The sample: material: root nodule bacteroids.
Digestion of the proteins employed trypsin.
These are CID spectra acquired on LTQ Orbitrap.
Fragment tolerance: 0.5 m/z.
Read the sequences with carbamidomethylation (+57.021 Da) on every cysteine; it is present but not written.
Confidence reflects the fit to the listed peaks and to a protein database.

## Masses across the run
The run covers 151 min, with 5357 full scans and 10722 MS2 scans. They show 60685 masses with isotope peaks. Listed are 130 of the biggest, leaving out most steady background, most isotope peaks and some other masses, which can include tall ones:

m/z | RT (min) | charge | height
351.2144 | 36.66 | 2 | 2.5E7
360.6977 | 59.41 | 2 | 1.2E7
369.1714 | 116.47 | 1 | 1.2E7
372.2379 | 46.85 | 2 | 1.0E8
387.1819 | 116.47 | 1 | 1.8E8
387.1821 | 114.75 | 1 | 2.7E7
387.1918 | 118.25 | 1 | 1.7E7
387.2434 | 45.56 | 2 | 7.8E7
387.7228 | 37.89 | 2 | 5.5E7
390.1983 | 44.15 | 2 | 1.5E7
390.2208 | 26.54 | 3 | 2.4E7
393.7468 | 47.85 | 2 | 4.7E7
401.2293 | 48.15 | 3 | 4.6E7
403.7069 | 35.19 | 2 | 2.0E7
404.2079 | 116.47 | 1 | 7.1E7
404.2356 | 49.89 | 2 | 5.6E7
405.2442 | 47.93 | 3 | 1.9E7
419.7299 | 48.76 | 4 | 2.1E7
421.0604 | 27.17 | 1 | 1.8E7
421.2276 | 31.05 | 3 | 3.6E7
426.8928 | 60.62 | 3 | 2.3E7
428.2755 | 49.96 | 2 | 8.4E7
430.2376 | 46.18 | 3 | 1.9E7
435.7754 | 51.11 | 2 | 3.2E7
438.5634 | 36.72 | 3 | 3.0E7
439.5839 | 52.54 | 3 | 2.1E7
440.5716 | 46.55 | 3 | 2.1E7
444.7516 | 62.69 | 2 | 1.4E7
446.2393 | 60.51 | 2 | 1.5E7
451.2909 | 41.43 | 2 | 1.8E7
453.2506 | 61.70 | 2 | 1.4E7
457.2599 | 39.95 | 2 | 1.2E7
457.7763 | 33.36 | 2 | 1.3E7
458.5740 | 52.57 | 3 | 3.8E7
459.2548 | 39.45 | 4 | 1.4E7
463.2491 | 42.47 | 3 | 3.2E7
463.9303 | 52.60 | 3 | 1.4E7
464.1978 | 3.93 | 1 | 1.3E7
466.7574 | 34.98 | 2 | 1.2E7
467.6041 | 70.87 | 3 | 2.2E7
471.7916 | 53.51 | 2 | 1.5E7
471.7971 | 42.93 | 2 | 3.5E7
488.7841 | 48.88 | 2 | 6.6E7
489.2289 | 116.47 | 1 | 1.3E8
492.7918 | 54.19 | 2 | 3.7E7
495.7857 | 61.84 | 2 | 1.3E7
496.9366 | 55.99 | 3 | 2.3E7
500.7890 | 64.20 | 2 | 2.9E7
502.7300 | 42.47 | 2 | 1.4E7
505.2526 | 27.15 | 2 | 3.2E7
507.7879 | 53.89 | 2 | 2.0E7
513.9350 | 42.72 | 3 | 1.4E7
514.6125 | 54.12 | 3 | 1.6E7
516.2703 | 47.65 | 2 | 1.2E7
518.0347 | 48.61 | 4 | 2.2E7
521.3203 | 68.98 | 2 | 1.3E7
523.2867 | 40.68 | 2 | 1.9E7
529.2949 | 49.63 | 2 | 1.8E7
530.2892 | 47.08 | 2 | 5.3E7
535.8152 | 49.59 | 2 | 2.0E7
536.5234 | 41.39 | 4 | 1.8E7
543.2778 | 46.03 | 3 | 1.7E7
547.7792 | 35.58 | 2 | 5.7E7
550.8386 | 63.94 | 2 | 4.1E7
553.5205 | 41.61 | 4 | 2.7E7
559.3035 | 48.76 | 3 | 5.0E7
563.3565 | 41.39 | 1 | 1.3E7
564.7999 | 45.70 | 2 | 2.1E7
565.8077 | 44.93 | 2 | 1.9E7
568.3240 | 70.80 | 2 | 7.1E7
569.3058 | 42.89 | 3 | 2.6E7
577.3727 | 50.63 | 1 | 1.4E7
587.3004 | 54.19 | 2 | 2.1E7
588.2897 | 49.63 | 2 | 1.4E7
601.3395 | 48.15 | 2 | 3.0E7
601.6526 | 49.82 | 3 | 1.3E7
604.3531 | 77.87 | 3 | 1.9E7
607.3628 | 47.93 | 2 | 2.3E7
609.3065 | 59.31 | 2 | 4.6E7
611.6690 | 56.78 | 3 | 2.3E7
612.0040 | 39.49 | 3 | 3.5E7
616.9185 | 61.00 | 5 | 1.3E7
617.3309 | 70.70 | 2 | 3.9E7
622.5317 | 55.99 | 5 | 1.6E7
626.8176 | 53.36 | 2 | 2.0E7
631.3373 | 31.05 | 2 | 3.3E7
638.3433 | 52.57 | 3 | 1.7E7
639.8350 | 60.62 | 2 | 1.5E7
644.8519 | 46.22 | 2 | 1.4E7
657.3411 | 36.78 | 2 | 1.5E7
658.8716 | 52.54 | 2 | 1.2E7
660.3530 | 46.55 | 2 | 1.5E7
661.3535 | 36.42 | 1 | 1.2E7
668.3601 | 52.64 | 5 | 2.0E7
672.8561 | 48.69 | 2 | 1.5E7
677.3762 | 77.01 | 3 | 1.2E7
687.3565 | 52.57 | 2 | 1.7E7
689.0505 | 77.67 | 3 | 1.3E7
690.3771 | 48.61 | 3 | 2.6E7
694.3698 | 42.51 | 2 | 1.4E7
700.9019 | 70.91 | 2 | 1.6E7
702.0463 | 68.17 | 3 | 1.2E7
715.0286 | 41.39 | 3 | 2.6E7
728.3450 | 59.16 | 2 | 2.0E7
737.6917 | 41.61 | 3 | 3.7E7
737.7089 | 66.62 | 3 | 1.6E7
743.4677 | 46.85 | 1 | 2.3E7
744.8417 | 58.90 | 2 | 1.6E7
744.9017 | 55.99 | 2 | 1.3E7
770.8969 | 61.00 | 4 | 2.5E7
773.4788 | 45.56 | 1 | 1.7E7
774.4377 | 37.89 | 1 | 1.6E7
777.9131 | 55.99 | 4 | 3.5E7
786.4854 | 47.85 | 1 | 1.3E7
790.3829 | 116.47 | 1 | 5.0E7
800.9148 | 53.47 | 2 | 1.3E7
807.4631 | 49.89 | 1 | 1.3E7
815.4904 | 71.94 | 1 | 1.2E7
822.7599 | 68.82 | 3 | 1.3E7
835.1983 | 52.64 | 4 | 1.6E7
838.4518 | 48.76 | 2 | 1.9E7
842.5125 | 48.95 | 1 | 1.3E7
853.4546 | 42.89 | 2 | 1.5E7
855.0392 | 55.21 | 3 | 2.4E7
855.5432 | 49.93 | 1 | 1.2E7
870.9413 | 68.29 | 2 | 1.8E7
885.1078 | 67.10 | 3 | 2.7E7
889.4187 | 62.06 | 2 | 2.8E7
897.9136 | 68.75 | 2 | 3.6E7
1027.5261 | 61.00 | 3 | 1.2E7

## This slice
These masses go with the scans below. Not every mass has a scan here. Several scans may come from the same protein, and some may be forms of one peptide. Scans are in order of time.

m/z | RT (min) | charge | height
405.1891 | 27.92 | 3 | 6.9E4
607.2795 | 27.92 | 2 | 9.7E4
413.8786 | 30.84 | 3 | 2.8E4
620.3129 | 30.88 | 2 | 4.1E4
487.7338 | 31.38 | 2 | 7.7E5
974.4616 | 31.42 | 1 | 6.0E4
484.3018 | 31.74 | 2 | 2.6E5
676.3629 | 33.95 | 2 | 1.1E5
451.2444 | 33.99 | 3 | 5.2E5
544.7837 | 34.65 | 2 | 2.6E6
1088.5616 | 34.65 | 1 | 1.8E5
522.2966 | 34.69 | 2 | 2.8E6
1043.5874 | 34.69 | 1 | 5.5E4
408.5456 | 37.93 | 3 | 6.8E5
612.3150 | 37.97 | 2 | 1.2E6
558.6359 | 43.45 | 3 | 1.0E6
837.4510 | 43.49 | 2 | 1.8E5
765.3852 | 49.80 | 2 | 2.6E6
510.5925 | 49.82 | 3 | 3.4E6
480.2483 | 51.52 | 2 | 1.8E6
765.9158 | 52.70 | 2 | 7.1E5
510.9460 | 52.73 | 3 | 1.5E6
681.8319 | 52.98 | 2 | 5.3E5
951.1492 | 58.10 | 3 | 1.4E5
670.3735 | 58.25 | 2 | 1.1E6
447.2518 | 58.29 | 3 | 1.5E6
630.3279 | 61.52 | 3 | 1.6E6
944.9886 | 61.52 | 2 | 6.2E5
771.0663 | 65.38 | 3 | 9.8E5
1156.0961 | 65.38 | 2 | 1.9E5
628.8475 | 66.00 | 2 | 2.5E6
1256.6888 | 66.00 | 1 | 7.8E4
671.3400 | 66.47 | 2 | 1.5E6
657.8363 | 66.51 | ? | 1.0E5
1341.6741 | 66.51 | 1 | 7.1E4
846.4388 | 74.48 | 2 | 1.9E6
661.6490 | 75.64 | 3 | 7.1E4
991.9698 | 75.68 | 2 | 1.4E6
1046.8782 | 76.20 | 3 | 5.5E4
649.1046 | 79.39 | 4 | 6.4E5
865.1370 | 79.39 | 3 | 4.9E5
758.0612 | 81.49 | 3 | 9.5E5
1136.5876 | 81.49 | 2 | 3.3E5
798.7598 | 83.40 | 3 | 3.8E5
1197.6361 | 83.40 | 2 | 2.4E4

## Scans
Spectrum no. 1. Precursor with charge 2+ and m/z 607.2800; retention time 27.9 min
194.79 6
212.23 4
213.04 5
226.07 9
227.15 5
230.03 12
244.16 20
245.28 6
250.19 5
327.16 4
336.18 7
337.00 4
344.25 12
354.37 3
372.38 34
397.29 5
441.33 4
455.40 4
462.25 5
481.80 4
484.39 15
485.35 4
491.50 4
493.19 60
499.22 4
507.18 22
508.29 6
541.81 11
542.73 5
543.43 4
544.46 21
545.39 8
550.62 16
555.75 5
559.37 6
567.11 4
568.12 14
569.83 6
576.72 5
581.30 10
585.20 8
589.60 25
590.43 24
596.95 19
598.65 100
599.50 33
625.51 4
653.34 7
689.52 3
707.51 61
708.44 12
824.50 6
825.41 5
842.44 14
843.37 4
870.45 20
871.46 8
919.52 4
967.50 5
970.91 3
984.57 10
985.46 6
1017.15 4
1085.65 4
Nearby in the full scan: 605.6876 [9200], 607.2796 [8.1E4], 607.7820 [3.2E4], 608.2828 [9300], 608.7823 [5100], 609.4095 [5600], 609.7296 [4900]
Peptide call: NDNYYGDKPK
Estimated probability: 0.99
Lower-ranked matches: none in contention
Assignments:
* 212.23 = b2-H2O
* 213.04 = b2-NH3
* 230.03 = b2
* 244.16 = y2
* 327.16 = b3-NH3
* 344.25 = b3
* 372.38 = y3
* 493.19 = y8++
* 507.18 = b4
* 508.29 = b4 M+1
* 544.46 = y5
* 545.39 = y5 M+1
* 550.62 = y9++
* 598.65 = precursor-H2O++
* 653.34 = b5-NH3
* 689.52 = y6-H2O
* 707.51 = y6
* 708.44 = y6 M+1
* 824.50 = b7-H2O
* 842.44 = b7
* 843.37 = b7 M+1
* 870.45 = y7
* 871.46 = y7 M+1
* 967.50 = y8-NH3
* 984.57 = y8
* 985.46 = y8 M+1

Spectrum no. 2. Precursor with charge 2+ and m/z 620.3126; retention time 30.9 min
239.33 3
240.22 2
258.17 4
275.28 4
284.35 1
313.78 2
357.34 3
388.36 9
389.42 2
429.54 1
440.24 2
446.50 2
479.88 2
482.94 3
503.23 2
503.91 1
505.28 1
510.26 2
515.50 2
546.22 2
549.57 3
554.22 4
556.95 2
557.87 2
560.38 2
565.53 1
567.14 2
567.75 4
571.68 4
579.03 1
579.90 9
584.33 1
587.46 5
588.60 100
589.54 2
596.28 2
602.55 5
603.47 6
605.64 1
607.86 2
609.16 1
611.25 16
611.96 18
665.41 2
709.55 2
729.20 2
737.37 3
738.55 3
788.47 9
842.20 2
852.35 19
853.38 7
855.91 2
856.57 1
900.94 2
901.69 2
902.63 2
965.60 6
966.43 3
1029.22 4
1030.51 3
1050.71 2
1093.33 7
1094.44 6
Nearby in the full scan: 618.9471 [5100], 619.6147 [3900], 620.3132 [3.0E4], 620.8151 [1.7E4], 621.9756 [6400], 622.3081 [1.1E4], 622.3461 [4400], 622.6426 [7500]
Peptide call: RAAM[Oxidation]YQDIQK
Estimated probability: 0.98
Lower-ranked matches: none in contention
Assignments:
* 258.17 = y2-NH3
* 275.28 = y2
* 388.36 = y3
* 389.42 = y3 M+1
* 611.25 = precursor-H2O++
* 737.37 = b6
* 852.35 = b7
* 853.38 = b7 M+1
* 965.60 = b8
* 966.43 = b8 M+1

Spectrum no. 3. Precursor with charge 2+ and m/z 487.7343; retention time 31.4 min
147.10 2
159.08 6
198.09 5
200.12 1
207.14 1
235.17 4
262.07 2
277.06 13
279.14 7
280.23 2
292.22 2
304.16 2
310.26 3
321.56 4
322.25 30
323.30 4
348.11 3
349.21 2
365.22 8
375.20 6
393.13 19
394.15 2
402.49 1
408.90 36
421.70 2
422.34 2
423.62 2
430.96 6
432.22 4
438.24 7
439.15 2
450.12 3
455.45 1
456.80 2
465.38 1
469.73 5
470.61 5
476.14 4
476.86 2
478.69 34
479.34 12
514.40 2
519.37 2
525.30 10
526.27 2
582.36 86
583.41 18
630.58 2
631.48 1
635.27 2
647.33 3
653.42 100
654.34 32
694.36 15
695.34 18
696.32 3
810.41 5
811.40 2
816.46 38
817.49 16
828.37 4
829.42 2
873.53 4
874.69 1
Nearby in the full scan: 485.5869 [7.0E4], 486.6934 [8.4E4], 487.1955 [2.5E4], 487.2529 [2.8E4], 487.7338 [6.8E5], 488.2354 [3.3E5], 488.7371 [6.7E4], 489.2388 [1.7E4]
Peptide call: TGYAGSGAYK
Estimated probability: 0.99
Lower-ranked matches: none in contention
Assignments:
* 159.08 = b2
* 292.22 = y2-H2O
* 304.16 = b3-H2O
* 310.26 = y2
* 322.25 = b3
* 365.22 = a4
* 375.20 = b4-H2O
* 393.13 = b4
* 394.15 = b4 M+1
* 408.90 = y8++
* 422.34 = a5
* 432.22 = b5-H2O
* 438.24 = y4
* 439.15 = y4 M+1
* 450.12 = b5
* 478.69 = precursor-H2O++
* 519.37 = b6-H2O
* 525.30 = y5
* 526.27 = y5 M+1
* 582.36 = y6
* 583.41 = y6 M+1
* 635.27 = y7-H2O
* 647.33 = b8-H2O
* 653.42 = y7
* 654.34 = y7 M+1
* 810.41 = b9-H2O
* 811.40 = b9-H2O M+1
* 816.46 = y8
* 817.49 = y8 M+1
* 828.37 = b9
* 829.42 = b9 M+1
* 873.53 = y9
* 874.69 = y9 M+1

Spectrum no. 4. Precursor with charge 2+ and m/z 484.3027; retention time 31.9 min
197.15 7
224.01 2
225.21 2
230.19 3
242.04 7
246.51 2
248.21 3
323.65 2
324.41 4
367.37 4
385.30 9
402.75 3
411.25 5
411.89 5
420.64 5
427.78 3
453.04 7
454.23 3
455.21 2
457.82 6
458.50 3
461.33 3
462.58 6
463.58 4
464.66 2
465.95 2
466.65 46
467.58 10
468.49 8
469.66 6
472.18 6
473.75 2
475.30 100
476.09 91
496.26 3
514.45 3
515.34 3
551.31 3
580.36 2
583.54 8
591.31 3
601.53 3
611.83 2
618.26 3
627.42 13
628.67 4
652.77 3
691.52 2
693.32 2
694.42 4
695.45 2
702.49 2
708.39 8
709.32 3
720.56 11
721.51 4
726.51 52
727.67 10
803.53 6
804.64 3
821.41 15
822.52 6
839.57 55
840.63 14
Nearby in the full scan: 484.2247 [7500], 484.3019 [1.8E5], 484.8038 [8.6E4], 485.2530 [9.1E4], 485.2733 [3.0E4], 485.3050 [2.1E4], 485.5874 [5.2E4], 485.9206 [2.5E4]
Peptide call: KLVLEHTK
Estimated probability: 0.99
Lower-ranked matches: none in contention
Assignments:
* 225.21 = b2-NH3
* 230.19 = y2-H2O
* 248.21 = y2
* 385.30 = y3
* 475.30 = precursor-H2O++
* 583.54 = b5
* 627.42 = y5
* 702.49 = b6-H2O
* 708.39 = y6-H2O
* 709.32 = y6-H2O M+1
* 720.56 = b6
* 721.51 = b6 M+1
* 726.51 = y6
* 727.67 = y6 M+1
* 803.53 = b7-H2O
* 804.64 = b7-H2O M+1
* 821.41 = b7
* 839.57 = y7
* 840.63 = y7 M+1

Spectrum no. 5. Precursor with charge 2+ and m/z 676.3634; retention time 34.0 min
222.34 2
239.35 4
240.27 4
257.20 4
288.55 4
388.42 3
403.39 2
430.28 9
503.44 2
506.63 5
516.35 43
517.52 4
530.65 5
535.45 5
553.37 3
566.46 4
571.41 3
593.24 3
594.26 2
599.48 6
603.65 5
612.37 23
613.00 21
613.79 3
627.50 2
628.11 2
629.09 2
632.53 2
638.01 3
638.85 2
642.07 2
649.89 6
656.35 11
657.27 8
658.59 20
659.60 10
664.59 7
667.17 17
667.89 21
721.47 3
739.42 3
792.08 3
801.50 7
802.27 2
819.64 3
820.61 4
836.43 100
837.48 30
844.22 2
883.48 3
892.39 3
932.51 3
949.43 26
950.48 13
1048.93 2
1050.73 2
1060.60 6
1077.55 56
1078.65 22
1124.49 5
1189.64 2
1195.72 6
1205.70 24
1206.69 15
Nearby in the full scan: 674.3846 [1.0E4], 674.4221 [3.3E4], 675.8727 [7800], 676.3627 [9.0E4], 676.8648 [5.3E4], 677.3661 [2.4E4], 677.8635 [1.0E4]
Peptide call: RAAMYQDIQKK
Estimated probability: 0.99
Lower-ranked matches: none in contention
Assignments:
* 257.20 = y2-H2O
* 403.39 = y3
* 430.28 = b4
* 516.35 = y4
* 517.52 = y4 M+1
* 593.24 = b5
* 667.17 = precursor-H2O++
* 721.47 = b6
* 836.43 = b7
* 837.48 = b7 M+1
* 932.51 = b8-NH3
* 949.43 = b8
* 950.48 = b8 M+1
* 1060.60 = b9-NH3
* 1077.55 = b9
* 1078.65 = b9 M+1
* 1195.72 = y10
* 1205.70 = b10
* 1206.69 = b10 M+1

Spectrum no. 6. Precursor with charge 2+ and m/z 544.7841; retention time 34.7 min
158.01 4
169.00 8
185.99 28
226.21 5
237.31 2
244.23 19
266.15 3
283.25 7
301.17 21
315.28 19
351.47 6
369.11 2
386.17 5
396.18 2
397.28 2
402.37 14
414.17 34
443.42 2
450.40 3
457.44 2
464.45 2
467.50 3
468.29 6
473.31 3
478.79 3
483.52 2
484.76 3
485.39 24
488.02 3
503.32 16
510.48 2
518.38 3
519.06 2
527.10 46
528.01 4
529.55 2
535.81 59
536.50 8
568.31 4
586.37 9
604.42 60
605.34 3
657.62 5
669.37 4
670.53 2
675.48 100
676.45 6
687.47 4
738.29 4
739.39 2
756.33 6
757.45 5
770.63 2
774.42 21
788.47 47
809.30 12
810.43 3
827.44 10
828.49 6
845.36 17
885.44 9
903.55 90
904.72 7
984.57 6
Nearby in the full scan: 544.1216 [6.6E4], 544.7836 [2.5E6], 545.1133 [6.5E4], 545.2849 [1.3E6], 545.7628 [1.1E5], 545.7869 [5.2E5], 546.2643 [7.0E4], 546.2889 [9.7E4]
Peptide call: NADLATTSAPK
Estimated probability: 0.99
Lower-ranked matches: none in contention
Assignments:
* 169.00 = b2-NH3
* 185.99 = b2
* 226.21 = y2-H2O
* 244.23 = y2
* 283.25 = b3-H2O
* 301.17 = b3
* 315.28 = y3
* 386.17 = a4
* 397.28 = b4-NH3
* 402.37 = y4
* 414.17 = b4
* 468.29 = b5-NH3
* 485.39 = b5
* 488.02 = y10++
* 503.32 = y5
* 535.81 = precursor-H2O++
* 568.31 = b6-H2O
* 586.37 = b6
* 604.42 = y6
* 605.34 = y6 M+1
* 669.37 = b7-H2O
* 670.53 = b7-H2O M+1
* 675.48 = y7
* 676.45 = y7 M+1
* 687.47 = b7
* 756.33 = b8-H2O
* 774.42 = b8
* 788.47 = y8
* 827.44 = b9-H2O
* 845.36 = b9
* 885.44 = y9-H2O
* 903.55 = y9
* 904.72 = y9 M+1

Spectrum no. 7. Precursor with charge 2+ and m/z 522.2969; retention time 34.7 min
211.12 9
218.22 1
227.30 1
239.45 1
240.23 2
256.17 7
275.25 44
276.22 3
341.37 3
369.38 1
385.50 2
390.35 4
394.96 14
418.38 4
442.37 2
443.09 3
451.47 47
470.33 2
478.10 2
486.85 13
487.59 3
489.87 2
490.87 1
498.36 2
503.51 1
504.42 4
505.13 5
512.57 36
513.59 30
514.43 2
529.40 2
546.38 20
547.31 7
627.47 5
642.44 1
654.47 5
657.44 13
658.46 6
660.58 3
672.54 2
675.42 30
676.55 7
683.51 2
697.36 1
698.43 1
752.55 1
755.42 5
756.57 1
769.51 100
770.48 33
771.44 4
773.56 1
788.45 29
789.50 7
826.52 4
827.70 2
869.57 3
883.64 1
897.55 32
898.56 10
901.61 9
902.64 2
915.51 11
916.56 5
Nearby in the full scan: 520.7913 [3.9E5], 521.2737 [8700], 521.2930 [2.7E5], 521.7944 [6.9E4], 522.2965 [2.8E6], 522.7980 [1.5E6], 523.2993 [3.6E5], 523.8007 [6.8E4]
Peptide call: AALLERDGAK
Estimated probability: 0.99
Lower-ranked matches: none in contention
Assignments:
* 218.22 = y2
* 256.17 = b3
* 275.25 = y3
* 341.37 = a4
* 390.35 = y4
* 394.96 = y7++
* 451.47 = y8++
* 486.85 = y9++
* 498.36 = b5
* 529.40 = y5-NH3
* 546.38 = y5
* 547.31 = y5 M+1
* 654.47 = b6
* 657.44 = y6-H2O
* 675.42 = y6
* 676.55 = y6 M+1
* 769.51 = b7
* 770.48 = b7 M+1
* 788.45 = y7
* 789.50 = y7 M+1
* 826.52 = b8
* 827.70 = b8 M+1
* 869.57 = a9
* 897.55 = b9
* 898.56 = b9 M+1
* 901.61 = y8
* 902.64 = y8 M+1

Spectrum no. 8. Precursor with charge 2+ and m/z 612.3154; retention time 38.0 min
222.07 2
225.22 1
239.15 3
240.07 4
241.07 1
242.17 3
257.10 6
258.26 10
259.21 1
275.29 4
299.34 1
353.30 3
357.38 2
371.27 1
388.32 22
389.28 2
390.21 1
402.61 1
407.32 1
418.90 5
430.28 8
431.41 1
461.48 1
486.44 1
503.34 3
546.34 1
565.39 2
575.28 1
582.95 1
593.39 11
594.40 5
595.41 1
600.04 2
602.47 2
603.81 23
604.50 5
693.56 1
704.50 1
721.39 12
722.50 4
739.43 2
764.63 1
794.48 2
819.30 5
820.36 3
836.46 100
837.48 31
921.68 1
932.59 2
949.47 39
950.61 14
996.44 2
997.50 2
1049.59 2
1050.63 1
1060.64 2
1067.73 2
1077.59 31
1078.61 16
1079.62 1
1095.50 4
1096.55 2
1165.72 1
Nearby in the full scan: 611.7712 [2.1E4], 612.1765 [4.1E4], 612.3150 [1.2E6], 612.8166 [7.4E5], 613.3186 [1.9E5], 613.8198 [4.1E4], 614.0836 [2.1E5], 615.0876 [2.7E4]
Against scan 2, the neutral mass is about 15.99 Da lighter. Recurring here: scan 2's y2 and y3. Shifted by that mass: scan 2's b6 to 721.39, b7 to 836.46, b8 to 949.47.
Peptide call: RAAMYQDIQK
Estimated probability: 0.99
Lower-ranked matches: none in contention
Assignments:
* 258.26 = y2-NH3
* 275.29 = y2
* 388.32 = y3
* 389.28 = y3 M+1
* 430.28 = b4
* 431.41 = b4 M+1
* 503.34 = y4
* 593.39 = b5
* 594.40 = b5 M+1
* 721.39 = b6
* 722.50 = b6 M+1
* 794.48 = y6
* 836.46 = b7
* 837.48 = b7 M+1
* 949.47 = b8
* 950.61 = b8 M+1
* 1067.73 = y9
* 1077.59 = b9
* 1078.61 = b9 M+1

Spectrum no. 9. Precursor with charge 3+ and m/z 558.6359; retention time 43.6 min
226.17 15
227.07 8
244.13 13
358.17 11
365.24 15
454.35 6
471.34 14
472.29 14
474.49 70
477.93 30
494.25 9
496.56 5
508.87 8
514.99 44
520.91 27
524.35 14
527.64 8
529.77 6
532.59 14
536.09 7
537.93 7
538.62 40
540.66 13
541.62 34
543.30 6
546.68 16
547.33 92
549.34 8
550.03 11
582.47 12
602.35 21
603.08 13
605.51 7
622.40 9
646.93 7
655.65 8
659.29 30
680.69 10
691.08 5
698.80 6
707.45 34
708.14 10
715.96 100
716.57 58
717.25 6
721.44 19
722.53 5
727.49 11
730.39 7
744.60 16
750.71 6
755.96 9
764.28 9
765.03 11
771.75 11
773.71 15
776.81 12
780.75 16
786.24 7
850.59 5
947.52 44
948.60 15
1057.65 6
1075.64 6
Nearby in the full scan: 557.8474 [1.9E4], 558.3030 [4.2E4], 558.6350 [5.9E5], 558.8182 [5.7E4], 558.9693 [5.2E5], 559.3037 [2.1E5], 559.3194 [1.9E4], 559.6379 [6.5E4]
Peptide call: NENLKKPEVQEAFK
Estimated probability: 0.99
Lower-ranked matches: none in contention
Assignments:
* 226.17 = b2-H2O
* 244.13 = b2
* 358.17 = b3
* 365.24 = y3
* 454.35 = b4-NH3
* 471.34 = b4
* 474.49 = y8++
* 494.25 = y4
* 520.91 = y13+++
* 538.62 = y9++
* 602.35 = y10++
* 622.40 = y5
* 655.65 = b11++
* 659.29 = y11++
* 691.08 = b12++
* 715.96 = y12++
* 721.44 = y6
* 722.53 = y6 M+1
* 727.49 = b6
* 780.75 = y13++
* 850.59 = y7
* 947.52 = y8
* 948.60 = y8 M+1
* 1057.65 = y9-H2O
* 1075.64 = y9

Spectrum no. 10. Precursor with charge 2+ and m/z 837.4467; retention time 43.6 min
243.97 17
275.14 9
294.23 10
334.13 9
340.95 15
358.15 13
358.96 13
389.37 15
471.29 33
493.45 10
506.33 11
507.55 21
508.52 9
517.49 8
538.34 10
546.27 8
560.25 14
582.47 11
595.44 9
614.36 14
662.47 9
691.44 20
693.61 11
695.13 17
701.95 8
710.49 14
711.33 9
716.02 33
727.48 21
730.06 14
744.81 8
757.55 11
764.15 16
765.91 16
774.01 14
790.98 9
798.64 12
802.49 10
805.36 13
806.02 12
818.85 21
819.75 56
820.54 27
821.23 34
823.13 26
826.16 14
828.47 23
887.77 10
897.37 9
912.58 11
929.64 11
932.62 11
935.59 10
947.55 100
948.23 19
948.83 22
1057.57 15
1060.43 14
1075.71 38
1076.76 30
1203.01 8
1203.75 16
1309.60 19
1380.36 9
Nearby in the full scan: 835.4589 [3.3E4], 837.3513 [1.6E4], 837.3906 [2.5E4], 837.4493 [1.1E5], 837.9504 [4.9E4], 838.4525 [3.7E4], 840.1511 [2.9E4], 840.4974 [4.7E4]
The same neutral mass as scan 9, in a different charge state and at about the same time. Recurring here: that scan's b3, b4, b6, y8, y9, y9++ and y12++.
Peptide call: NENLKKPEVQEAFK
Estimated probability: 0.99
Lower-ranked matches: none in contention
Assignments:
* 294.23 = y2
* 358.15 = b3
* 471.29 = b4
* 538.34 = y9++
* 710.49 = b6-NH3
* 716.02 = y12++
* 727.48 = b6
* 828.47 = precursor-H2O++
* 935.59 = b8-H2O
* 947.55 = y8
* 1075.71 = y9
* 1076.76 = y9 M+1
* 1203.75 = y10
* 1309.60 = b11

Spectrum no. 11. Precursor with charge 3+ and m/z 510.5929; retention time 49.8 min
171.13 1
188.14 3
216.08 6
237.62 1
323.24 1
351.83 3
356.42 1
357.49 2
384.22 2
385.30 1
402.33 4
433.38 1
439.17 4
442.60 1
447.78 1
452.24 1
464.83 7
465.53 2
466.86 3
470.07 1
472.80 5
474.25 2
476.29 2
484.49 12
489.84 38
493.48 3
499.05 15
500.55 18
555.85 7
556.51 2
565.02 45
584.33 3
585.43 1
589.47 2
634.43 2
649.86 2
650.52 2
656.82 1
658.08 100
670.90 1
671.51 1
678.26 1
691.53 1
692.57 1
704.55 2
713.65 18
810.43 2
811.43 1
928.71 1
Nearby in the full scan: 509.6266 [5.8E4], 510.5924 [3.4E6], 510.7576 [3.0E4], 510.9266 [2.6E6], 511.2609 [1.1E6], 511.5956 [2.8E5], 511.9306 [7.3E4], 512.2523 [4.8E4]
Peptide call: NTWEAPELDKQAK
Estimated probability: 0.99
Lower-ranked matches: none in contention
Assignments:
* 188.14 = a2
* 216.08 = b2
* 351.83 = y6++
* 384.22 = b3-H2O
* 402.33 = b3
* 439.17 = y11+++
* 464.83 = y8++
* 472.80 = y12+++
* 500.55 = y9++
* 555.85 = y10-H2O++
* 565.02 = y10++
* 589.47 = y5
* 658.08 = y11++
* 810.43 = b7-H2O
* 811.43 = b7-H2O M+1

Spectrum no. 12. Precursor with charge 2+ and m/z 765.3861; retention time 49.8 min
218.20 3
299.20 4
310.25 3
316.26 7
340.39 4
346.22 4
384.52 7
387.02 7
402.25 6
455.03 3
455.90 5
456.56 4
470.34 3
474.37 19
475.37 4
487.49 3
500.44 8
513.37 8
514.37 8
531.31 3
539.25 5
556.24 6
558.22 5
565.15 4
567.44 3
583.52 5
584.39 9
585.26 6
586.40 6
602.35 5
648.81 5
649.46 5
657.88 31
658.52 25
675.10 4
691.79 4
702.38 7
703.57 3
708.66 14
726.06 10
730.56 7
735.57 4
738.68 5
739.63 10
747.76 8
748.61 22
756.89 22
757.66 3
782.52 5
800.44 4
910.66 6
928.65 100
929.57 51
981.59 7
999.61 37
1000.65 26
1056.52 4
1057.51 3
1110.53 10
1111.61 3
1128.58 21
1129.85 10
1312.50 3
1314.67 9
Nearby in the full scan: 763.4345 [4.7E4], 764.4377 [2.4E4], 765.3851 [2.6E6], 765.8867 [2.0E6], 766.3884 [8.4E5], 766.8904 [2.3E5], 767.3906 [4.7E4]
Same neutral mass as scan 11, at another charge and at about the same time. Recurring here: scan 11's b3, y9++ and y11++.
Peptide call: NTWEAPELDKQAK
Estimated probability: 0.99
Lower-ranked matches: none in contention
Assignments:
* 218.20 = y2
* 346.22 = y3
* 402.25 = b3
* 474.37 = y4
* 475.37 = y4 M+1
* 500.44 = y9++
* 513.37 = b4-H2O
* 531.31 = b4
* 584.39 = b5-H2O
* 602.35 = b5
* 657.88 = y11++
* 702.38 = y6
* 703.57 = y6 M+1
* 708.66 = y12++
* 800.44 = a7
* 910.66 = y8-H2O
* 928.65 = y8
* 929.57 = y8 M+1
* 981.59 = y9-H2O
* 999.61 = y9
* 1000.65 = y9 M+1
* 1056.52 = b9
* 1057.51 = b9 M+1
* 1110.53 = y10-H2O
* 1128.58 = y10
* 1312.50 = b11
* 1314.67 = y11

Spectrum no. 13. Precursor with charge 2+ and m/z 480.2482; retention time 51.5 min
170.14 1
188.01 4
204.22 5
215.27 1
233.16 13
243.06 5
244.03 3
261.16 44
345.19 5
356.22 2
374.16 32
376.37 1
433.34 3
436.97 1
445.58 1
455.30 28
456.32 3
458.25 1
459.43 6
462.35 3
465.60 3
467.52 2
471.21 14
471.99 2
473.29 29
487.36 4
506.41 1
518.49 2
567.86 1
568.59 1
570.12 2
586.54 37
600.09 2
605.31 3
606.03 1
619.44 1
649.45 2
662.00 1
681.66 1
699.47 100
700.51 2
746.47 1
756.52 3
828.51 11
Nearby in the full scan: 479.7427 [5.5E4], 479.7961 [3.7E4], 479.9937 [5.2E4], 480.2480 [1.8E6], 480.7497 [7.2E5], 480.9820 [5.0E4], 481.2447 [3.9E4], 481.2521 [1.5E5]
Peptide call: MEIIPGDGK
Estimated probability: 0.99
Lower-ranked matches: none in contention
Assignments:
* 204.22 = y2
* 233.16 = a2
* 243.06 = b2-H2O
* 261.16 = b2
* 374.16 = b3
* 455.30 = y5-H2O
* 471.21 = precursor-H2O++
* 473.29 = y5
* 487.36 = b4
* 586.54 = y6
* 699.47 = y7
* 700.51 = y7 M+1
* 756.52 = b7
* 828.51 = y8

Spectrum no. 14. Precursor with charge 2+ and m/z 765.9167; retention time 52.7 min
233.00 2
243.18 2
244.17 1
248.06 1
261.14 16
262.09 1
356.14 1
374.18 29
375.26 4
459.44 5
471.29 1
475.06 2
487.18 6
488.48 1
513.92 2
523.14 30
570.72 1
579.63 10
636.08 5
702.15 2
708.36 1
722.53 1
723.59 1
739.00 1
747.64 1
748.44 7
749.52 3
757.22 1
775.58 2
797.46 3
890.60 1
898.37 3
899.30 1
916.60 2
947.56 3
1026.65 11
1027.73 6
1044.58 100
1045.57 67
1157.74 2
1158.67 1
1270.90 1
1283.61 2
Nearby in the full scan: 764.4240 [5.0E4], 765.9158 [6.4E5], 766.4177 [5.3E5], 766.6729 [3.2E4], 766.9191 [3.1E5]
Relative to scan 13, this peptide measures about 571.34 Da heavier. Recurring here: that scan's b2, b3 and b4. Moved by the same mass: that scan's y2 to 775.58 (y7 here), y5 to 1044.58 (y10 here), y6 to 1157.74 (y11 here).
Peptide call: MEIIPGDGKQTLTK
Estimated probability: 0.99
Lower-ranked matches: none in contention
Assignments:
* 233.00 = a2
* 243.18 = b2-H2O
* 261.14 = b2
* 356.14 = b3-H2O
* 374.18 = b3
* 375.26 = b3 M+1
* 487.18 = b4
* 513.92 = y10-H2O++
* 523.14 = y10++
* 579.63 = y11++
* 636.08 = y12++
* 775.58 = y7
* 947.56 = y9
* 1026.65 = y10-H2O
* 1027.73 = y10-H2O M+1
* 1044.58 = y10
* 1045.57 = y10 M+1
* 1157.74 = y11
* 1158.67 = y11 M+1

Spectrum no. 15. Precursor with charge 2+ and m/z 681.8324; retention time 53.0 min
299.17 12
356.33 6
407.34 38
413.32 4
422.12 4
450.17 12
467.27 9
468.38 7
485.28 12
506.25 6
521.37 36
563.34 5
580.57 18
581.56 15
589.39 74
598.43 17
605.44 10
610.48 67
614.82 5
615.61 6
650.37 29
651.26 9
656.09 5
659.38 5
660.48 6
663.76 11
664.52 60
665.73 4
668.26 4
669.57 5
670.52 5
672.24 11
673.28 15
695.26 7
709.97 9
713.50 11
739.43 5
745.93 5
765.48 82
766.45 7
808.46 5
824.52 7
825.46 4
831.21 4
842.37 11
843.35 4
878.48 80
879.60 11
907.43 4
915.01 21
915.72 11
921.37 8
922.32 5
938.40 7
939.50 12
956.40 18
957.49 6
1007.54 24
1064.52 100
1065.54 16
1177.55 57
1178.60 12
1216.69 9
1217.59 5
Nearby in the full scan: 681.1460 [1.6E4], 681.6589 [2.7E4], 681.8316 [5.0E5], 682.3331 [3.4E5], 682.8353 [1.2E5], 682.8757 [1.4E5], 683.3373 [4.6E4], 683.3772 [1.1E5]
Peptide call: GQLGELDENPYK
Estimated probability: 0.99
Lower-ranked matches: none in contention
Assignments:
* 299.17 = b3
* 356.33 = b4
* 407.34 = y3
* 467.27 = b5-H2O
* 485.28 = b5
* 521.37 = y4
* 580.57 = y10-H2O++ or b6-H2O
* 589.39 = y10++
* 598.43 = b6
* 650.37 = y5
* 651.26 = y5 M+1
* 695.26 = b7-H2O
* 713.50 = b7
* 765.48 = y6
* 766.45 = y6 M+1
* 824.52 = b8-H2O
* 842.37 = b8
* 843.35 = b8 M+1
* 878.48 = y7
* 879.60 = y7 M+1
* 938.40 = b9-H2O
* 939.50 = b9-NH3
* 956.40 = b9
* 957.49 = b9 M+1
* 1007.54 = y8
* 1064.52 = y9
* 1065.54 = y9 M+1
* 1177.55 = y10
* 1178.60 = y10 M+1
* 1216.69 = b11
* 1217.59 = b11 M+1

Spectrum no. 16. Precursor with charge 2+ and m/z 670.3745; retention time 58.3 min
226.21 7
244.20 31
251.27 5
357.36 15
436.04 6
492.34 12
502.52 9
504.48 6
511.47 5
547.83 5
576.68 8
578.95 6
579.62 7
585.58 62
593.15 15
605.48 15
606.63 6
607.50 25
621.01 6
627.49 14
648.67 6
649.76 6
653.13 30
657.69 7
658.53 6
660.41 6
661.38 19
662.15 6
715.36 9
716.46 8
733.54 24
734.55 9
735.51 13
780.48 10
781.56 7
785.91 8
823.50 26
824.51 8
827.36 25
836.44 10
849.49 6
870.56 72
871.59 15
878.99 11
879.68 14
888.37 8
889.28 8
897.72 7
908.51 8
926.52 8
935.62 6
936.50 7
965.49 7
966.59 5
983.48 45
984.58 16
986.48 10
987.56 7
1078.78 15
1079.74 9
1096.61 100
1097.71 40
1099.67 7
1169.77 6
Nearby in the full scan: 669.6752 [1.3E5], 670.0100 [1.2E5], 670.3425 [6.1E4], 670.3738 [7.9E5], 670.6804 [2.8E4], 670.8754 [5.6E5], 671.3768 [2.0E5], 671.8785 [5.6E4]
Peptide call: GIGEIHQTFLPK
Estimated probability: 0.99
Lower-ranked matches: none in contention
Assignments:
* 226.21 = y2-H2O
* 244.20 = y2
* 357.36 = y3 or b4
* 436.04 = y7++
* 492.34 = y8++ or b9++
* 504.48 = y4
* 585.58 = y10++
* 605.48 = y5
* 606.63 = y5 M+1
* 607.50 = b6
* 661.38 = precursor-H2O++
* 733.54 = y6
* 734.55 = y6 M+1
* 735.51 = b7
* 836.44 = b8
* 870.56 = y7
* 871.59 = y7 M+1
* 983.48 = y8 or b9
* 1078.78 = b10-H2O
* 1096.61 = b10
* 1097.71 = b10 M+1
* 1169.77 = y10

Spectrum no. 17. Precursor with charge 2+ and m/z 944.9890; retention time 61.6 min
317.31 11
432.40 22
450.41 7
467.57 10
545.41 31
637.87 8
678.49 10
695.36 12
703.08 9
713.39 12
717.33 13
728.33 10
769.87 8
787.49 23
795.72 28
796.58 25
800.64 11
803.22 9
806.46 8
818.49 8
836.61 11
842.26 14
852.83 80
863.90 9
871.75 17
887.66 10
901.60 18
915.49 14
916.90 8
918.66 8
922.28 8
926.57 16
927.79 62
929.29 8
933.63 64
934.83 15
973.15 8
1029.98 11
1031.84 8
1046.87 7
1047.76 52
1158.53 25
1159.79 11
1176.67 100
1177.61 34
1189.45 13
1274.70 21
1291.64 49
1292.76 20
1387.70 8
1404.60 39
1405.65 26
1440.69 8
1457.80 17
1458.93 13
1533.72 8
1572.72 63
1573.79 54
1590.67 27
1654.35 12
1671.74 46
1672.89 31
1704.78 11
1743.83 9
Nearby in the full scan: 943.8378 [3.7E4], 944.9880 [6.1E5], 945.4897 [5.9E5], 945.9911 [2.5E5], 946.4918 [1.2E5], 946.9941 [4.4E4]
Against scan 15, this peptide measures about 526.31 Da heavier. The peaks in common include that scan's b7 and b8. Moved by the same mass: scan 15's y3 to 933.63 (y8 here), y4 to 1047.76 (y9 here), y5 to 1176.67 (y10 here), y6 to 1291.64 (y11 here), y7 to 1404.60 (y12 here).
Peptide call: GQLGELDENPYKLDVAK
Estimated probability: 0.99
Lower-ranked matches: none in contention
Assignments:
* 317.31 = y3
* 432.40 = y4
* 467.57 = y8++
* 545.41 = y5
* 695.36 = b7-H2O
* 703.08 = y12++
* 713.39 = b7
* 818.49 = y7-H2O
* 836.61 = y7
* 842.26 = b8
* 852.83 = y15++
* 915.49 = y8-H2O
* 916.90 = y16++
* 933.63 = y8
* 934.83 = y8 M+1
* 1047.76 = y9
* 1176.67 = y10
* 1177.61 = y10 M+1
* 1274.70 = y11-NH3
* 1291.64 = y11
* 1292.76 = y11 M+1
* 1387.70 = y12-NH3
* 1404.60 = y12
* 1405.65 = y12 M+1
* 1440.69 = b13-NH3
* 1457.80 = b13
* 1458.93 = b13 M+1
* 1533.72 = y13
* 1572.72 = b14
* 1573.79 = b14 M+1
* 1590.67 = y14
* 1671.74 = b15
* 1672.89 = b15 M+1

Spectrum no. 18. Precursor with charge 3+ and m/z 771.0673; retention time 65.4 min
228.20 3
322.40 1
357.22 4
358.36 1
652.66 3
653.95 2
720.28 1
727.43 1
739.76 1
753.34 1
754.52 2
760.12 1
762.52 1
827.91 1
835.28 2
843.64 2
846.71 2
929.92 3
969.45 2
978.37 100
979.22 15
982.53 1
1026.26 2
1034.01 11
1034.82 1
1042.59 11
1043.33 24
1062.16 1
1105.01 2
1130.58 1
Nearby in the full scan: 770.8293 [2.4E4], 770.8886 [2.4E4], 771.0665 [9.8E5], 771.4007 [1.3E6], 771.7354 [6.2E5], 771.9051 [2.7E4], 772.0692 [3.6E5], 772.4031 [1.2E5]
Peptide call: NLEPGDLDAVAKNADLATTSAPK
Estimated probability: 0.90
Lower-ranked matches: none in contention
Assignments:
* 228.20 = b2
* 357.22 = b3
* 358.36 = b3 M+1
* 652.66 = y20+++
* 843.64 = y17++
* 929.92 = y19++
* 978.37 = y20++
* 1042.59 = y21++

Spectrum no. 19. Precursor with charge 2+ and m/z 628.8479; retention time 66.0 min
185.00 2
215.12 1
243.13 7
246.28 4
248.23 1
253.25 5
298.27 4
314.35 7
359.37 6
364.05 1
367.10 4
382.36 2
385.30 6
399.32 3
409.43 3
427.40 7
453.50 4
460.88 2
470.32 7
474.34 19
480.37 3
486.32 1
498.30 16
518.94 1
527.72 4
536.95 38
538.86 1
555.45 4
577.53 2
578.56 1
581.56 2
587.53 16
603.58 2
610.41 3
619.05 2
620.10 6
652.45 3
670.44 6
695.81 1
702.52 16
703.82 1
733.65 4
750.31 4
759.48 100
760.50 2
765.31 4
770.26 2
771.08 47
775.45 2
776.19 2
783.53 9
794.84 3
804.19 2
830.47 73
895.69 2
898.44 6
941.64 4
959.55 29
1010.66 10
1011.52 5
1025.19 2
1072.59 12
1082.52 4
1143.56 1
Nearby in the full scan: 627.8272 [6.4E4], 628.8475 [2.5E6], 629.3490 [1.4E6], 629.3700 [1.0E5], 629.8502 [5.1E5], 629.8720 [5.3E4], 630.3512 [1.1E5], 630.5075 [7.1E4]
Peptide call: LALEAGDIDIAR
Estimated probability: 0.99
Lower-ranked matches: none in contention
Assignments:
* 246.28 = y2
* 298.27 = b3
* 359.37 = y3
* 399.32 = a4
* 409.43 = b4-H2O
* 427.40 = b4
* 470.32 = a5
* 474.34 = y4
* 498.30 = b5
* 536.95 = y10++
* 555.45 = b6
* 587.53 = y5
* 620.10 = precursor-H2O++
* 652.45 = b7-H2O
* 670.44 = b7
* 702.52 = y6
* 759.48 = y7
* 760.50 = y7 M+1
* 783.53 = b8
* 830.47 = y8
* 898.44 = b9
* 941.64 = y9-H2O
* 959.55 = y9
* 1072.59 = y10
* 1082.52 = b11

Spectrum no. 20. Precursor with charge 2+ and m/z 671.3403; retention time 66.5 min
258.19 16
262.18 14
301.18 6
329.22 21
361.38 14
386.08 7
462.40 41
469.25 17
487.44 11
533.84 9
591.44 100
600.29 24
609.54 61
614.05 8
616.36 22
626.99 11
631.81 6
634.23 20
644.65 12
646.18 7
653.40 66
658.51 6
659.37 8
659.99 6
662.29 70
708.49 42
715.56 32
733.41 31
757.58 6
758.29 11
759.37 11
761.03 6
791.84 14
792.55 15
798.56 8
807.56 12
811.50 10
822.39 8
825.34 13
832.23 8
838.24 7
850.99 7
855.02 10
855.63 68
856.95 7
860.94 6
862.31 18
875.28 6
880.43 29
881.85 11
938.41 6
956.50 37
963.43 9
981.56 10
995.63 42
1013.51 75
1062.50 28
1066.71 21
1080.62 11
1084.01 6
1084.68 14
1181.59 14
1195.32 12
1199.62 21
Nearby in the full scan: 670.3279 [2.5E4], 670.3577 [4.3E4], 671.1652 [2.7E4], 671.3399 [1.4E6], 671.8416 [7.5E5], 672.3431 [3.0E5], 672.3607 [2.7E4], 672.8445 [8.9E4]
Peptide call: AADAGTFVFTVDK
Estimated probability: 0.99
Lower-ranked matches: none in contention
Assignments:
* 258.19 = b3
* 262.18 = y2
* 301.18 = a4
* 329.22 = b4
* 361.38 = y3
* 386.08 = b5
* 462.40 = y4
* 469.25 = b6-H2O
* 487.44 = b6
* 591.44 = y11-H2O++ or y5-H2O
* 600.29 = y11++
* 609.54 = y5
* 616.36 = b7-H2O
* 634.23 = b7
* 662.29 = precursor-H2O++
* 708.49 = y6
* 733.41 = b8
* 855.63 = y7
* 880.43 = b9
* 938.41 = y8-H2O
* 956.50 = y8
* 963.43 = b10-H2O
* 981.56 = b10
* 1013.51 = y9
* 1062.50 = b11-H2O
* 1066.71 = y10-H2O
* 1080.62 = b11
* 1084.68 = y10
* 1181.59 = y11-H2O
* 1199.62 = y11

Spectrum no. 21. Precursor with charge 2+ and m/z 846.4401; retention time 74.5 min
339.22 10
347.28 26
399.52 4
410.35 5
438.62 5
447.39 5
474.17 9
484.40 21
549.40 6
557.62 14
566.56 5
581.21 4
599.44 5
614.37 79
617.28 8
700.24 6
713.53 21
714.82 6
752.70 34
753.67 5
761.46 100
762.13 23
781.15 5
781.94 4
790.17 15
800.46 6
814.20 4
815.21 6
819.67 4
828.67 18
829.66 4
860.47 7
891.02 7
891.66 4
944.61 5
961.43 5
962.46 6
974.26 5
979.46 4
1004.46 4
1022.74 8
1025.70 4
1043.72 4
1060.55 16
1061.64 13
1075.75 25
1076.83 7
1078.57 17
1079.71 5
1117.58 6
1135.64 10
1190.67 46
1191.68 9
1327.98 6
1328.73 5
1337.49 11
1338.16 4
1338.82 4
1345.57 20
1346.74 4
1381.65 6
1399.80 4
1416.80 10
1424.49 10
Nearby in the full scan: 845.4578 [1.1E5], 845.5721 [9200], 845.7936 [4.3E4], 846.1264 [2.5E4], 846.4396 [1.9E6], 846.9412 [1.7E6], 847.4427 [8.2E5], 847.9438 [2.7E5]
Peptide call: LGPSFDTNFVGPIAKE
Estimated probability: 0.99
Lower-ranked matches: none in contention
Assignments:
* 347.28 = y3
* 474.17 = a5
* 484.40 = b5-H2O
* 557.62 = y5
* 599.44 = b6-H2O
* 614.37 = y6
* 617.28 = b6
* 700.24 = b7-H2O
* 713.53 = y7
* 752.70 = y14-H2O++
* 761.46 = y14++
* 790.17 = y15++
* 860.47 = y8
* 961.43 = b9-H2O
* 962.46 = b9-NH3
* 979.46 = b9
* 1060.55 = b10-H2O
* 1075.75 = y10
* 1076.83 = y10 M+1
* 1078.57 = b10
* 1079.71 = b10 M+1
* 1117.58 = b11-H2O
* 1135.64 = b11
* 1190.67 = y11
* 1191.68 = y11 M+1
* 1337.49 = y12
* 1345.57 = b13
* 1346.74 = b13 M+1
* 1399.80 = b14-NH3
* 1416.80 = b14
* 1424.49 = y13

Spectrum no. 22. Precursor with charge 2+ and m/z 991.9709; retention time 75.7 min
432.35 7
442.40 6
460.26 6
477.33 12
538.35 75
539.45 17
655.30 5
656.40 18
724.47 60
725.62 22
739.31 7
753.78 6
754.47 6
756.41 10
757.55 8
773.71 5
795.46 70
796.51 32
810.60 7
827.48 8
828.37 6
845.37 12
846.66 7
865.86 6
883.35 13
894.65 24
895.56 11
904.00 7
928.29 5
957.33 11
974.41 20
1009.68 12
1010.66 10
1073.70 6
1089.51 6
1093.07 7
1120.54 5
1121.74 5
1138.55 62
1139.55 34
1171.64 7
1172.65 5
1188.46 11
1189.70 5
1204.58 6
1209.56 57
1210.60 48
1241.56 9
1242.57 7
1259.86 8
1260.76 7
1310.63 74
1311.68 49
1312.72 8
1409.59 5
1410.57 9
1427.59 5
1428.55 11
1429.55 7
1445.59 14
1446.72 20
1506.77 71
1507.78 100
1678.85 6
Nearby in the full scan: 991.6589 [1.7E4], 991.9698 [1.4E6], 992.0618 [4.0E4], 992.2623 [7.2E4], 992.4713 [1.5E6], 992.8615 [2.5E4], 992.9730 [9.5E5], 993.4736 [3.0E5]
Peptide call: FASGNPVTAEDVAWSFER
Estimated probability: 0.99
Lower-ranked matches: none in contention
Assignments:
* 460.26 = b5-NH3
* 477.33 = b5
* 538.35 = y4
* 539.45 = y4 M+1
* 655.30 = b7-H2O
* 656.40 = b7-NH3
* 724.47 = y5
* 725.62 = y5 M+1
* 756.41 = b8-H2O
* 795.46 = y6
* 796.51 = y6 M+1
* 827.48 = b9-H2O
* 845.37 = b9
* 883.35 = y16++
* 894.65 = y7
* 895.56 = y7 M+1
* 957.33 = b10-NH3
* 974.41 = b10
* 1009.68 = y8
* 1010.66 = y8 M+1
* 1089.51 = b11
* 1120.54 = y9-H2O
* 1138.55 = y9
* 1139.55 = y9 M+1
* 1171.64 = b12-NH3
* 1172.65 = b12-NH3 M+1
* 1188.46 = b12
* 1209.56 = y10
* 1210.60 = y10 M+1
* 1241.56 = b13-H2O
* 1259.86 = b13
* 1260.76 = b13 M+1
* 1310.63 = y11
* 1311.68 = y11 M+1
* 1409.59 = y12
* 1427.59 = b14-H2O
* 1428.55 = b14-NH3
* 1429.55 = b14-NH3 M+1
* 1445.59 = b14
* 1506.77 = y13

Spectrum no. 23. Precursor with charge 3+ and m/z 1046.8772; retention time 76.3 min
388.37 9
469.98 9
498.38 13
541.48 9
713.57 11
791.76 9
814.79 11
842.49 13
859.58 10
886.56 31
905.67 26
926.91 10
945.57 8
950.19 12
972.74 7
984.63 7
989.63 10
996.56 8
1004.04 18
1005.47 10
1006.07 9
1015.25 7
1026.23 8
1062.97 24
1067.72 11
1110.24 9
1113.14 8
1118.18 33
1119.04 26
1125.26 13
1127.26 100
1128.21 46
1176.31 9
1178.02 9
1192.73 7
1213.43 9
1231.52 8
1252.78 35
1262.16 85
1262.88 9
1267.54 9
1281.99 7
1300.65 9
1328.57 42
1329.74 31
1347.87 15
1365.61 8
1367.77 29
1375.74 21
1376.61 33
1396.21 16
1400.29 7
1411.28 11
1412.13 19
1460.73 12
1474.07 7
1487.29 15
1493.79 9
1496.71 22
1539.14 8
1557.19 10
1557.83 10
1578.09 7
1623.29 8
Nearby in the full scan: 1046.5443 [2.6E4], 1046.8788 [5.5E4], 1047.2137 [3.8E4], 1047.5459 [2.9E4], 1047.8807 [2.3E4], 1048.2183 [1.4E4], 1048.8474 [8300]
Peptide call: unassigned

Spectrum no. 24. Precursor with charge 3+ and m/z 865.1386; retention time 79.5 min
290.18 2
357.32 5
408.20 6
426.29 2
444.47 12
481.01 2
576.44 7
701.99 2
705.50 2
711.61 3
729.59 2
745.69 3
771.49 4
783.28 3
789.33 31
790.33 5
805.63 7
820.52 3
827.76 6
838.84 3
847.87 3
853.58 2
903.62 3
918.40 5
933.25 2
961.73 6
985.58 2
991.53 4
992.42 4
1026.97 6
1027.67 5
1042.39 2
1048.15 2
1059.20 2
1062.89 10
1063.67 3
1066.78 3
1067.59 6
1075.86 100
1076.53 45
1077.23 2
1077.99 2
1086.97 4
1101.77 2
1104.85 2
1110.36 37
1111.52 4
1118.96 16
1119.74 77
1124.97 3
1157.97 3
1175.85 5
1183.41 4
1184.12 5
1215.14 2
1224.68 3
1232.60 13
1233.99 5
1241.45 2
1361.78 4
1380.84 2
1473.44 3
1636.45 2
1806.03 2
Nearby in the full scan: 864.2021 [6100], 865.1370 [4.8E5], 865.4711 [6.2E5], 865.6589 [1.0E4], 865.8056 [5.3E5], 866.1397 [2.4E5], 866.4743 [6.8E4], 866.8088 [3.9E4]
Peptide call: LDKSPAFILTQFGLTGDNVTEKAK
Estimated probability: 0.99
Lower-ranked matches: none in contention
Assignments:
* 357.32 = b3
* 426.29 = b4-H2O
* 444.47 = b4
* 576.44 = y5
* 771.49 = y7-H2O
* 789.33 = y22+++ or y7
* 918.40 = y17++
* 961.73 = y9
* 985.58 = b9
* 1062.89 = y10
* 1075.86 = y20++
* 1110.36 = y21-H2O++
* 1118.96 = y21++
* 1124.97 = b21++
* 1175.85 = y11
* 1183.41 = y22++
* 1232.60 = y12

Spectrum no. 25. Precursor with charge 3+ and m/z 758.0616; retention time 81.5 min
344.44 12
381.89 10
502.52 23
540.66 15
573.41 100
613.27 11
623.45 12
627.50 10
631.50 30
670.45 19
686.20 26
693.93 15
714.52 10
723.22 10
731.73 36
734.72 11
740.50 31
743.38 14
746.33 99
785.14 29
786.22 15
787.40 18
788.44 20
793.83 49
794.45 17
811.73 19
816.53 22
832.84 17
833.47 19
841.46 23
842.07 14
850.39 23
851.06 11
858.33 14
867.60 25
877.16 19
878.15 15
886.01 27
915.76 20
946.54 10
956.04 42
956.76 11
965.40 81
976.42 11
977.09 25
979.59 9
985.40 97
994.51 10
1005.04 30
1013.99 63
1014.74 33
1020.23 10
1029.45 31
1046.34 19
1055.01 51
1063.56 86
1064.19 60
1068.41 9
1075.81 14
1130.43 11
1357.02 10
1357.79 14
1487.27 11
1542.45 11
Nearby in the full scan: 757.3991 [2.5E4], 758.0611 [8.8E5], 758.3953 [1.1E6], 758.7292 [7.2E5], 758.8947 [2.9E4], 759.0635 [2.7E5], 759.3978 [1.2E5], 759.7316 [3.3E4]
Peptide call: NTQPVTGIAESMQQTLAQAGVK
Estimated probability: 0.99
Lower-ranked matches: none in contention
Assignments:
* 502.52 = y5
* 573.41 = y6
* 623.45 = b6-H2O
* 631.50 = y12++
* 670.45 = b13-H2O++ or a7
* 731.73 = y14++
* 743.38 = b14++
* 785.14 = b15-H2O++
* 787.40 = y8
* 793.83 = b15++
* 816.53 = y16++
* 841.46 = b16-H2O++
* 850.39 = b16++
* 877.16 = b17-H2O++
* 886.01 = b17++
* 915.76 = y9
* 965.40 = y19++
* 985.40 = b19++
* 994.51 = b10-NH3
* 1005.04 = b20-H2O++
* 1013.99 = b20++
* 1020.23 = y20-H2O++
* 1029.45 = y20++
* 1063.56 = b21++
* 1357.79 = b13

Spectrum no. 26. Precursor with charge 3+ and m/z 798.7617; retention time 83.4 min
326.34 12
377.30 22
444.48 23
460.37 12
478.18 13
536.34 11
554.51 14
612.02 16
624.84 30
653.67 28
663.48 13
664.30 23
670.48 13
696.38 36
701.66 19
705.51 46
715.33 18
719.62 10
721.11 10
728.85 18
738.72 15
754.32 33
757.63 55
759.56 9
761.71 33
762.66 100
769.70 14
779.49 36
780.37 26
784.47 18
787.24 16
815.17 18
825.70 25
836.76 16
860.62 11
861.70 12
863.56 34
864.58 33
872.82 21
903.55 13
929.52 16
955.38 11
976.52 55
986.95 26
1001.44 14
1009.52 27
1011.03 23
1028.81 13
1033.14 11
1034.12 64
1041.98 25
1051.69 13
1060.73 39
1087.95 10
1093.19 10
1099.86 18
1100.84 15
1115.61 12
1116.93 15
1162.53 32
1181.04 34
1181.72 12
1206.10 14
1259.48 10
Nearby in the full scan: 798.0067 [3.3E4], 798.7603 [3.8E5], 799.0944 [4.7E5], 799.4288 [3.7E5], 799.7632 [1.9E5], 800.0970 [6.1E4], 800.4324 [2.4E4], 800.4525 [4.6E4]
Against scan 24, the neutral mass is about 199.13 Da lighter. Recurring here: scan 24's b4. Moved by the same mass: scan 24's y5 to 377.30 (y3 here), y10 to 863.56 (y8 here).
Peptide call: LDKSPAFILTQFGLTGDNVTEK
Estimated probability: 0.99
Lower-ranked matches: none in contention
Assignments:
* 377.30 = y3
* 444.48 = b4
* 705.51 = y6
* 757.63 = b14-H2O++
* 759.56 = b7
* 836.76 = b16-H2O++
* 863.56 = y8
* 872.82 = b8

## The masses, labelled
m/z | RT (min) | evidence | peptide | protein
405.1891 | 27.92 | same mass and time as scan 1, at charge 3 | NDNYYGDKPK | ABC transporter substrate-binding protein (A0A6P0DLQ9)
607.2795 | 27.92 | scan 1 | NDNYYGDKPK | ABC transporter substrate-binding protein (A0A6P0DLQ9)
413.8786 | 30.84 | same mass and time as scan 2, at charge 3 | RAAM[Oxidation]YQDIQK | ABC transporter substrate-binding protein (A0A6P0DLQ9)
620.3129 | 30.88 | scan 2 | RAAM[Oxidation]YQDIQK | ABC transporter substrate-binding protein (A0A6P0DLQ9)
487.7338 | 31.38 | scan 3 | TGYAGSGAYK | ABC transporter substrate-binding protein (A0A6P0DLQ9)
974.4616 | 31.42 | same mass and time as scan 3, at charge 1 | TGYAGSGAYK | ABC transporter substrate-binding protein (A0A6P0DLQ9)
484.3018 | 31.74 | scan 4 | KLVLEHTK | ABC transporter substrate-binding protein (A0A6P0DLQ9)
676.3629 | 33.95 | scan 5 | RAAMYQDIQKK | ABC transporter substrate-binding protein (A0A6P0DLQ9)
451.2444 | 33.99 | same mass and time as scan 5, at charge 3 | RAAMYQDIQKK | ABC transporter substrate-binding protein (A0A6P0DLQ9)
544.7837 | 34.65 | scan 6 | NADLATTSAPK | ABC transporter substrate-binding protein (A0A6P0DLQ9)
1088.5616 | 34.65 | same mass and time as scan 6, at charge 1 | NADLATTSAPK | ABC transporter substrate-binding protein (A0A6P0DLQ9)
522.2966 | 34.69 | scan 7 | AALLERDGAK | ABC transporter substrate-binding protein (A0A6P0DLQ9)
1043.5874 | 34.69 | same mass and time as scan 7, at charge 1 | AALLERDGAK | ABC transporter substrate-binding protein (A0A6P0DLQ9)
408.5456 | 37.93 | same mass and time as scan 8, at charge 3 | RAAMYQDIQK | ABC transporter substrate-binding protein (A0A6P0DLQ9)
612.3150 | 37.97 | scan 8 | RAAMYQDIQK | ABC transporter substrate-binding protein (A0A6P0DLQ9)
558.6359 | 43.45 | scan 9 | NENLKKPEVQEAFK | ABC transporter substrate-binding protein (A0A6P0DLQ9)
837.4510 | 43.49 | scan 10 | NENLKKPEVQEAFK | ABC transporter substrate-binding protein (A0A6P0DLQ9)
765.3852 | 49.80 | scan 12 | NTWEAPELDKQAK | ABC transporter substrate-binding protein (A0A6P0DLQ9)
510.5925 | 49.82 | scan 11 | NTWEAPELDKQAK | ABC transporter substrate-binding protein (A0A6P0DLQ9)
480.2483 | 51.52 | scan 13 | MEIIPGDGK | ABC transporter substrate-binding protein (A0A6P0DLQ9)
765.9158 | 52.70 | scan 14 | MEIIPGDGKQTLTK | ABC transporter substrate-binding protein (A0A6P0DLQ9)
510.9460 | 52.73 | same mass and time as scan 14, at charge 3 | MEIIPGDGKQTLTK | ABC transporter substrate-binding protein (A0A6P0DLQ9)
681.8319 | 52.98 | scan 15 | GQLGELDENPYK | ABC transporter substrate-binding protein (A0A6P0DLQ9)
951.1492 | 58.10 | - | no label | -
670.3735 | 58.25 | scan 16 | GIGEIHQTFLPK | ABC transporter substrate-binding protein (A0A6P0DLQ9)
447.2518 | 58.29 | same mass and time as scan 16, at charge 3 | GIGEIHQTFLPK | ABC transporter substrate-binding protein (A0A6P0DLQ9)
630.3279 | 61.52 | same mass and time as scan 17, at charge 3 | GQLGELDENPYKLDVAK | ABC transporter substrate-binding protein (A0A6P0DLQ9)
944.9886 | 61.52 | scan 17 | GQLGELDENPYKLDVAK | ABC transporter substrate-binding protein (A0A6P0DLQ9)
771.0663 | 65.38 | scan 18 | NLEPGDLDAVAKNADLATTSAPK | ABC transporter substrate-binding protein (A0A6P0DLQ9)
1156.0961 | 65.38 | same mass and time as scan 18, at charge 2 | NLEPGDLDAVAKNADLATTSAPK | ABC transporter substrate-binding protein (A0A6P0DLQ9)
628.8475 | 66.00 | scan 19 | LALEAGDIDIAR | ABC transporter substrate-binding protein (A0A6P0DLQ9)
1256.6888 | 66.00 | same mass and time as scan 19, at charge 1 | LALEAGDIDIAR | ABC transporter substrate-binding protein (A0A6P0DLQ9)
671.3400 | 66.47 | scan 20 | AADAGTFVFTVDK | ABC transporter substrate-binding protein (A0A6P0DLQ9)
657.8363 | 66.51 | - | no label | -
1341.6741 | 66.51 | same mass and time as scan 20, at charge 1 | AADAGTFVFTVDK | ABC transporter substrate-binding protein (A0A6P0DLQ9)
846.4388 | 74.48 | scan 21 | LGPSFDTNFVGPIAKE | ABC transporter substrate-binding protein (A0A6P0DLQ9)
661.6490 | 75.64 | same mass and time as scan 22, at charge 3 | FASGNPVTAEDVAWSFER | ABC transporter substrate-binding protein (A0A6P0DLQ9)
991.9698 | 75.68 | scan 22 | FASGNPVTAEDVAWSFER | ABC transporter substrate-binding protein (A0A6P0DLQ9)
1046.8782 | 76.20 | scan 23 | no label | -
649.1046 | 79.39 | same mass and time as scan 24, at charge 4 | LDKSPAFILTQFGLTGDNVTEKAK | ABC transporter substrate-binding protein (A0A6P0DLQ9)
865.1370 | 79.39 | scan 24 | LDKSPAFILTQFGLTGDNVTEKAK | ABC transporter substrate-binding protein (A0A6P0DLQ9)
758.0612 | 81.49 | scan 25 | NTQPVTGIAESMQQTLAQAGVK | ABC transporter substrate-binding protein (A0A6P0DLQ9)
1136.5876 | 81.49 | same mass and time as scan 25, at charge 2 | NTQPVTGIAESMQQTLAQAGVK | ABC transporter substrate-binding protein (A0A6P0DLQ9)
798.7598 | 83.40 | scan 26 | LDKSPAFILTQFGLTGDNVTEK | ABC transporter substrate-binding protein (A0A6P0DLQ9)
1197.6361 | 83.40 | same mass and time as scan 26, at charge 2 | LDKSPAFILTQFGLTGDNVTEK | ABC transporter substrate-binding protein (A0A6P0DLQ9)

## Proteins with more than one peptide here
- Scans 1, 2, 3, 4, 5, 6, 7, 8, 9, 10, 11, 12, 13, 14, 15, 16, 17, 18, 19, 20, 21, 22, 24, 25 and 26: 22 peptides of ABC transporter substrate-binding protein (GUK36_22330, A0A6P0DLQ9). These scans cover residues 109-126, 130-166, 188-195, 216-225, 240-249, 266-300, 312-325, 340-368, 390-425, 471-504 and 532-547 of its 547 residues.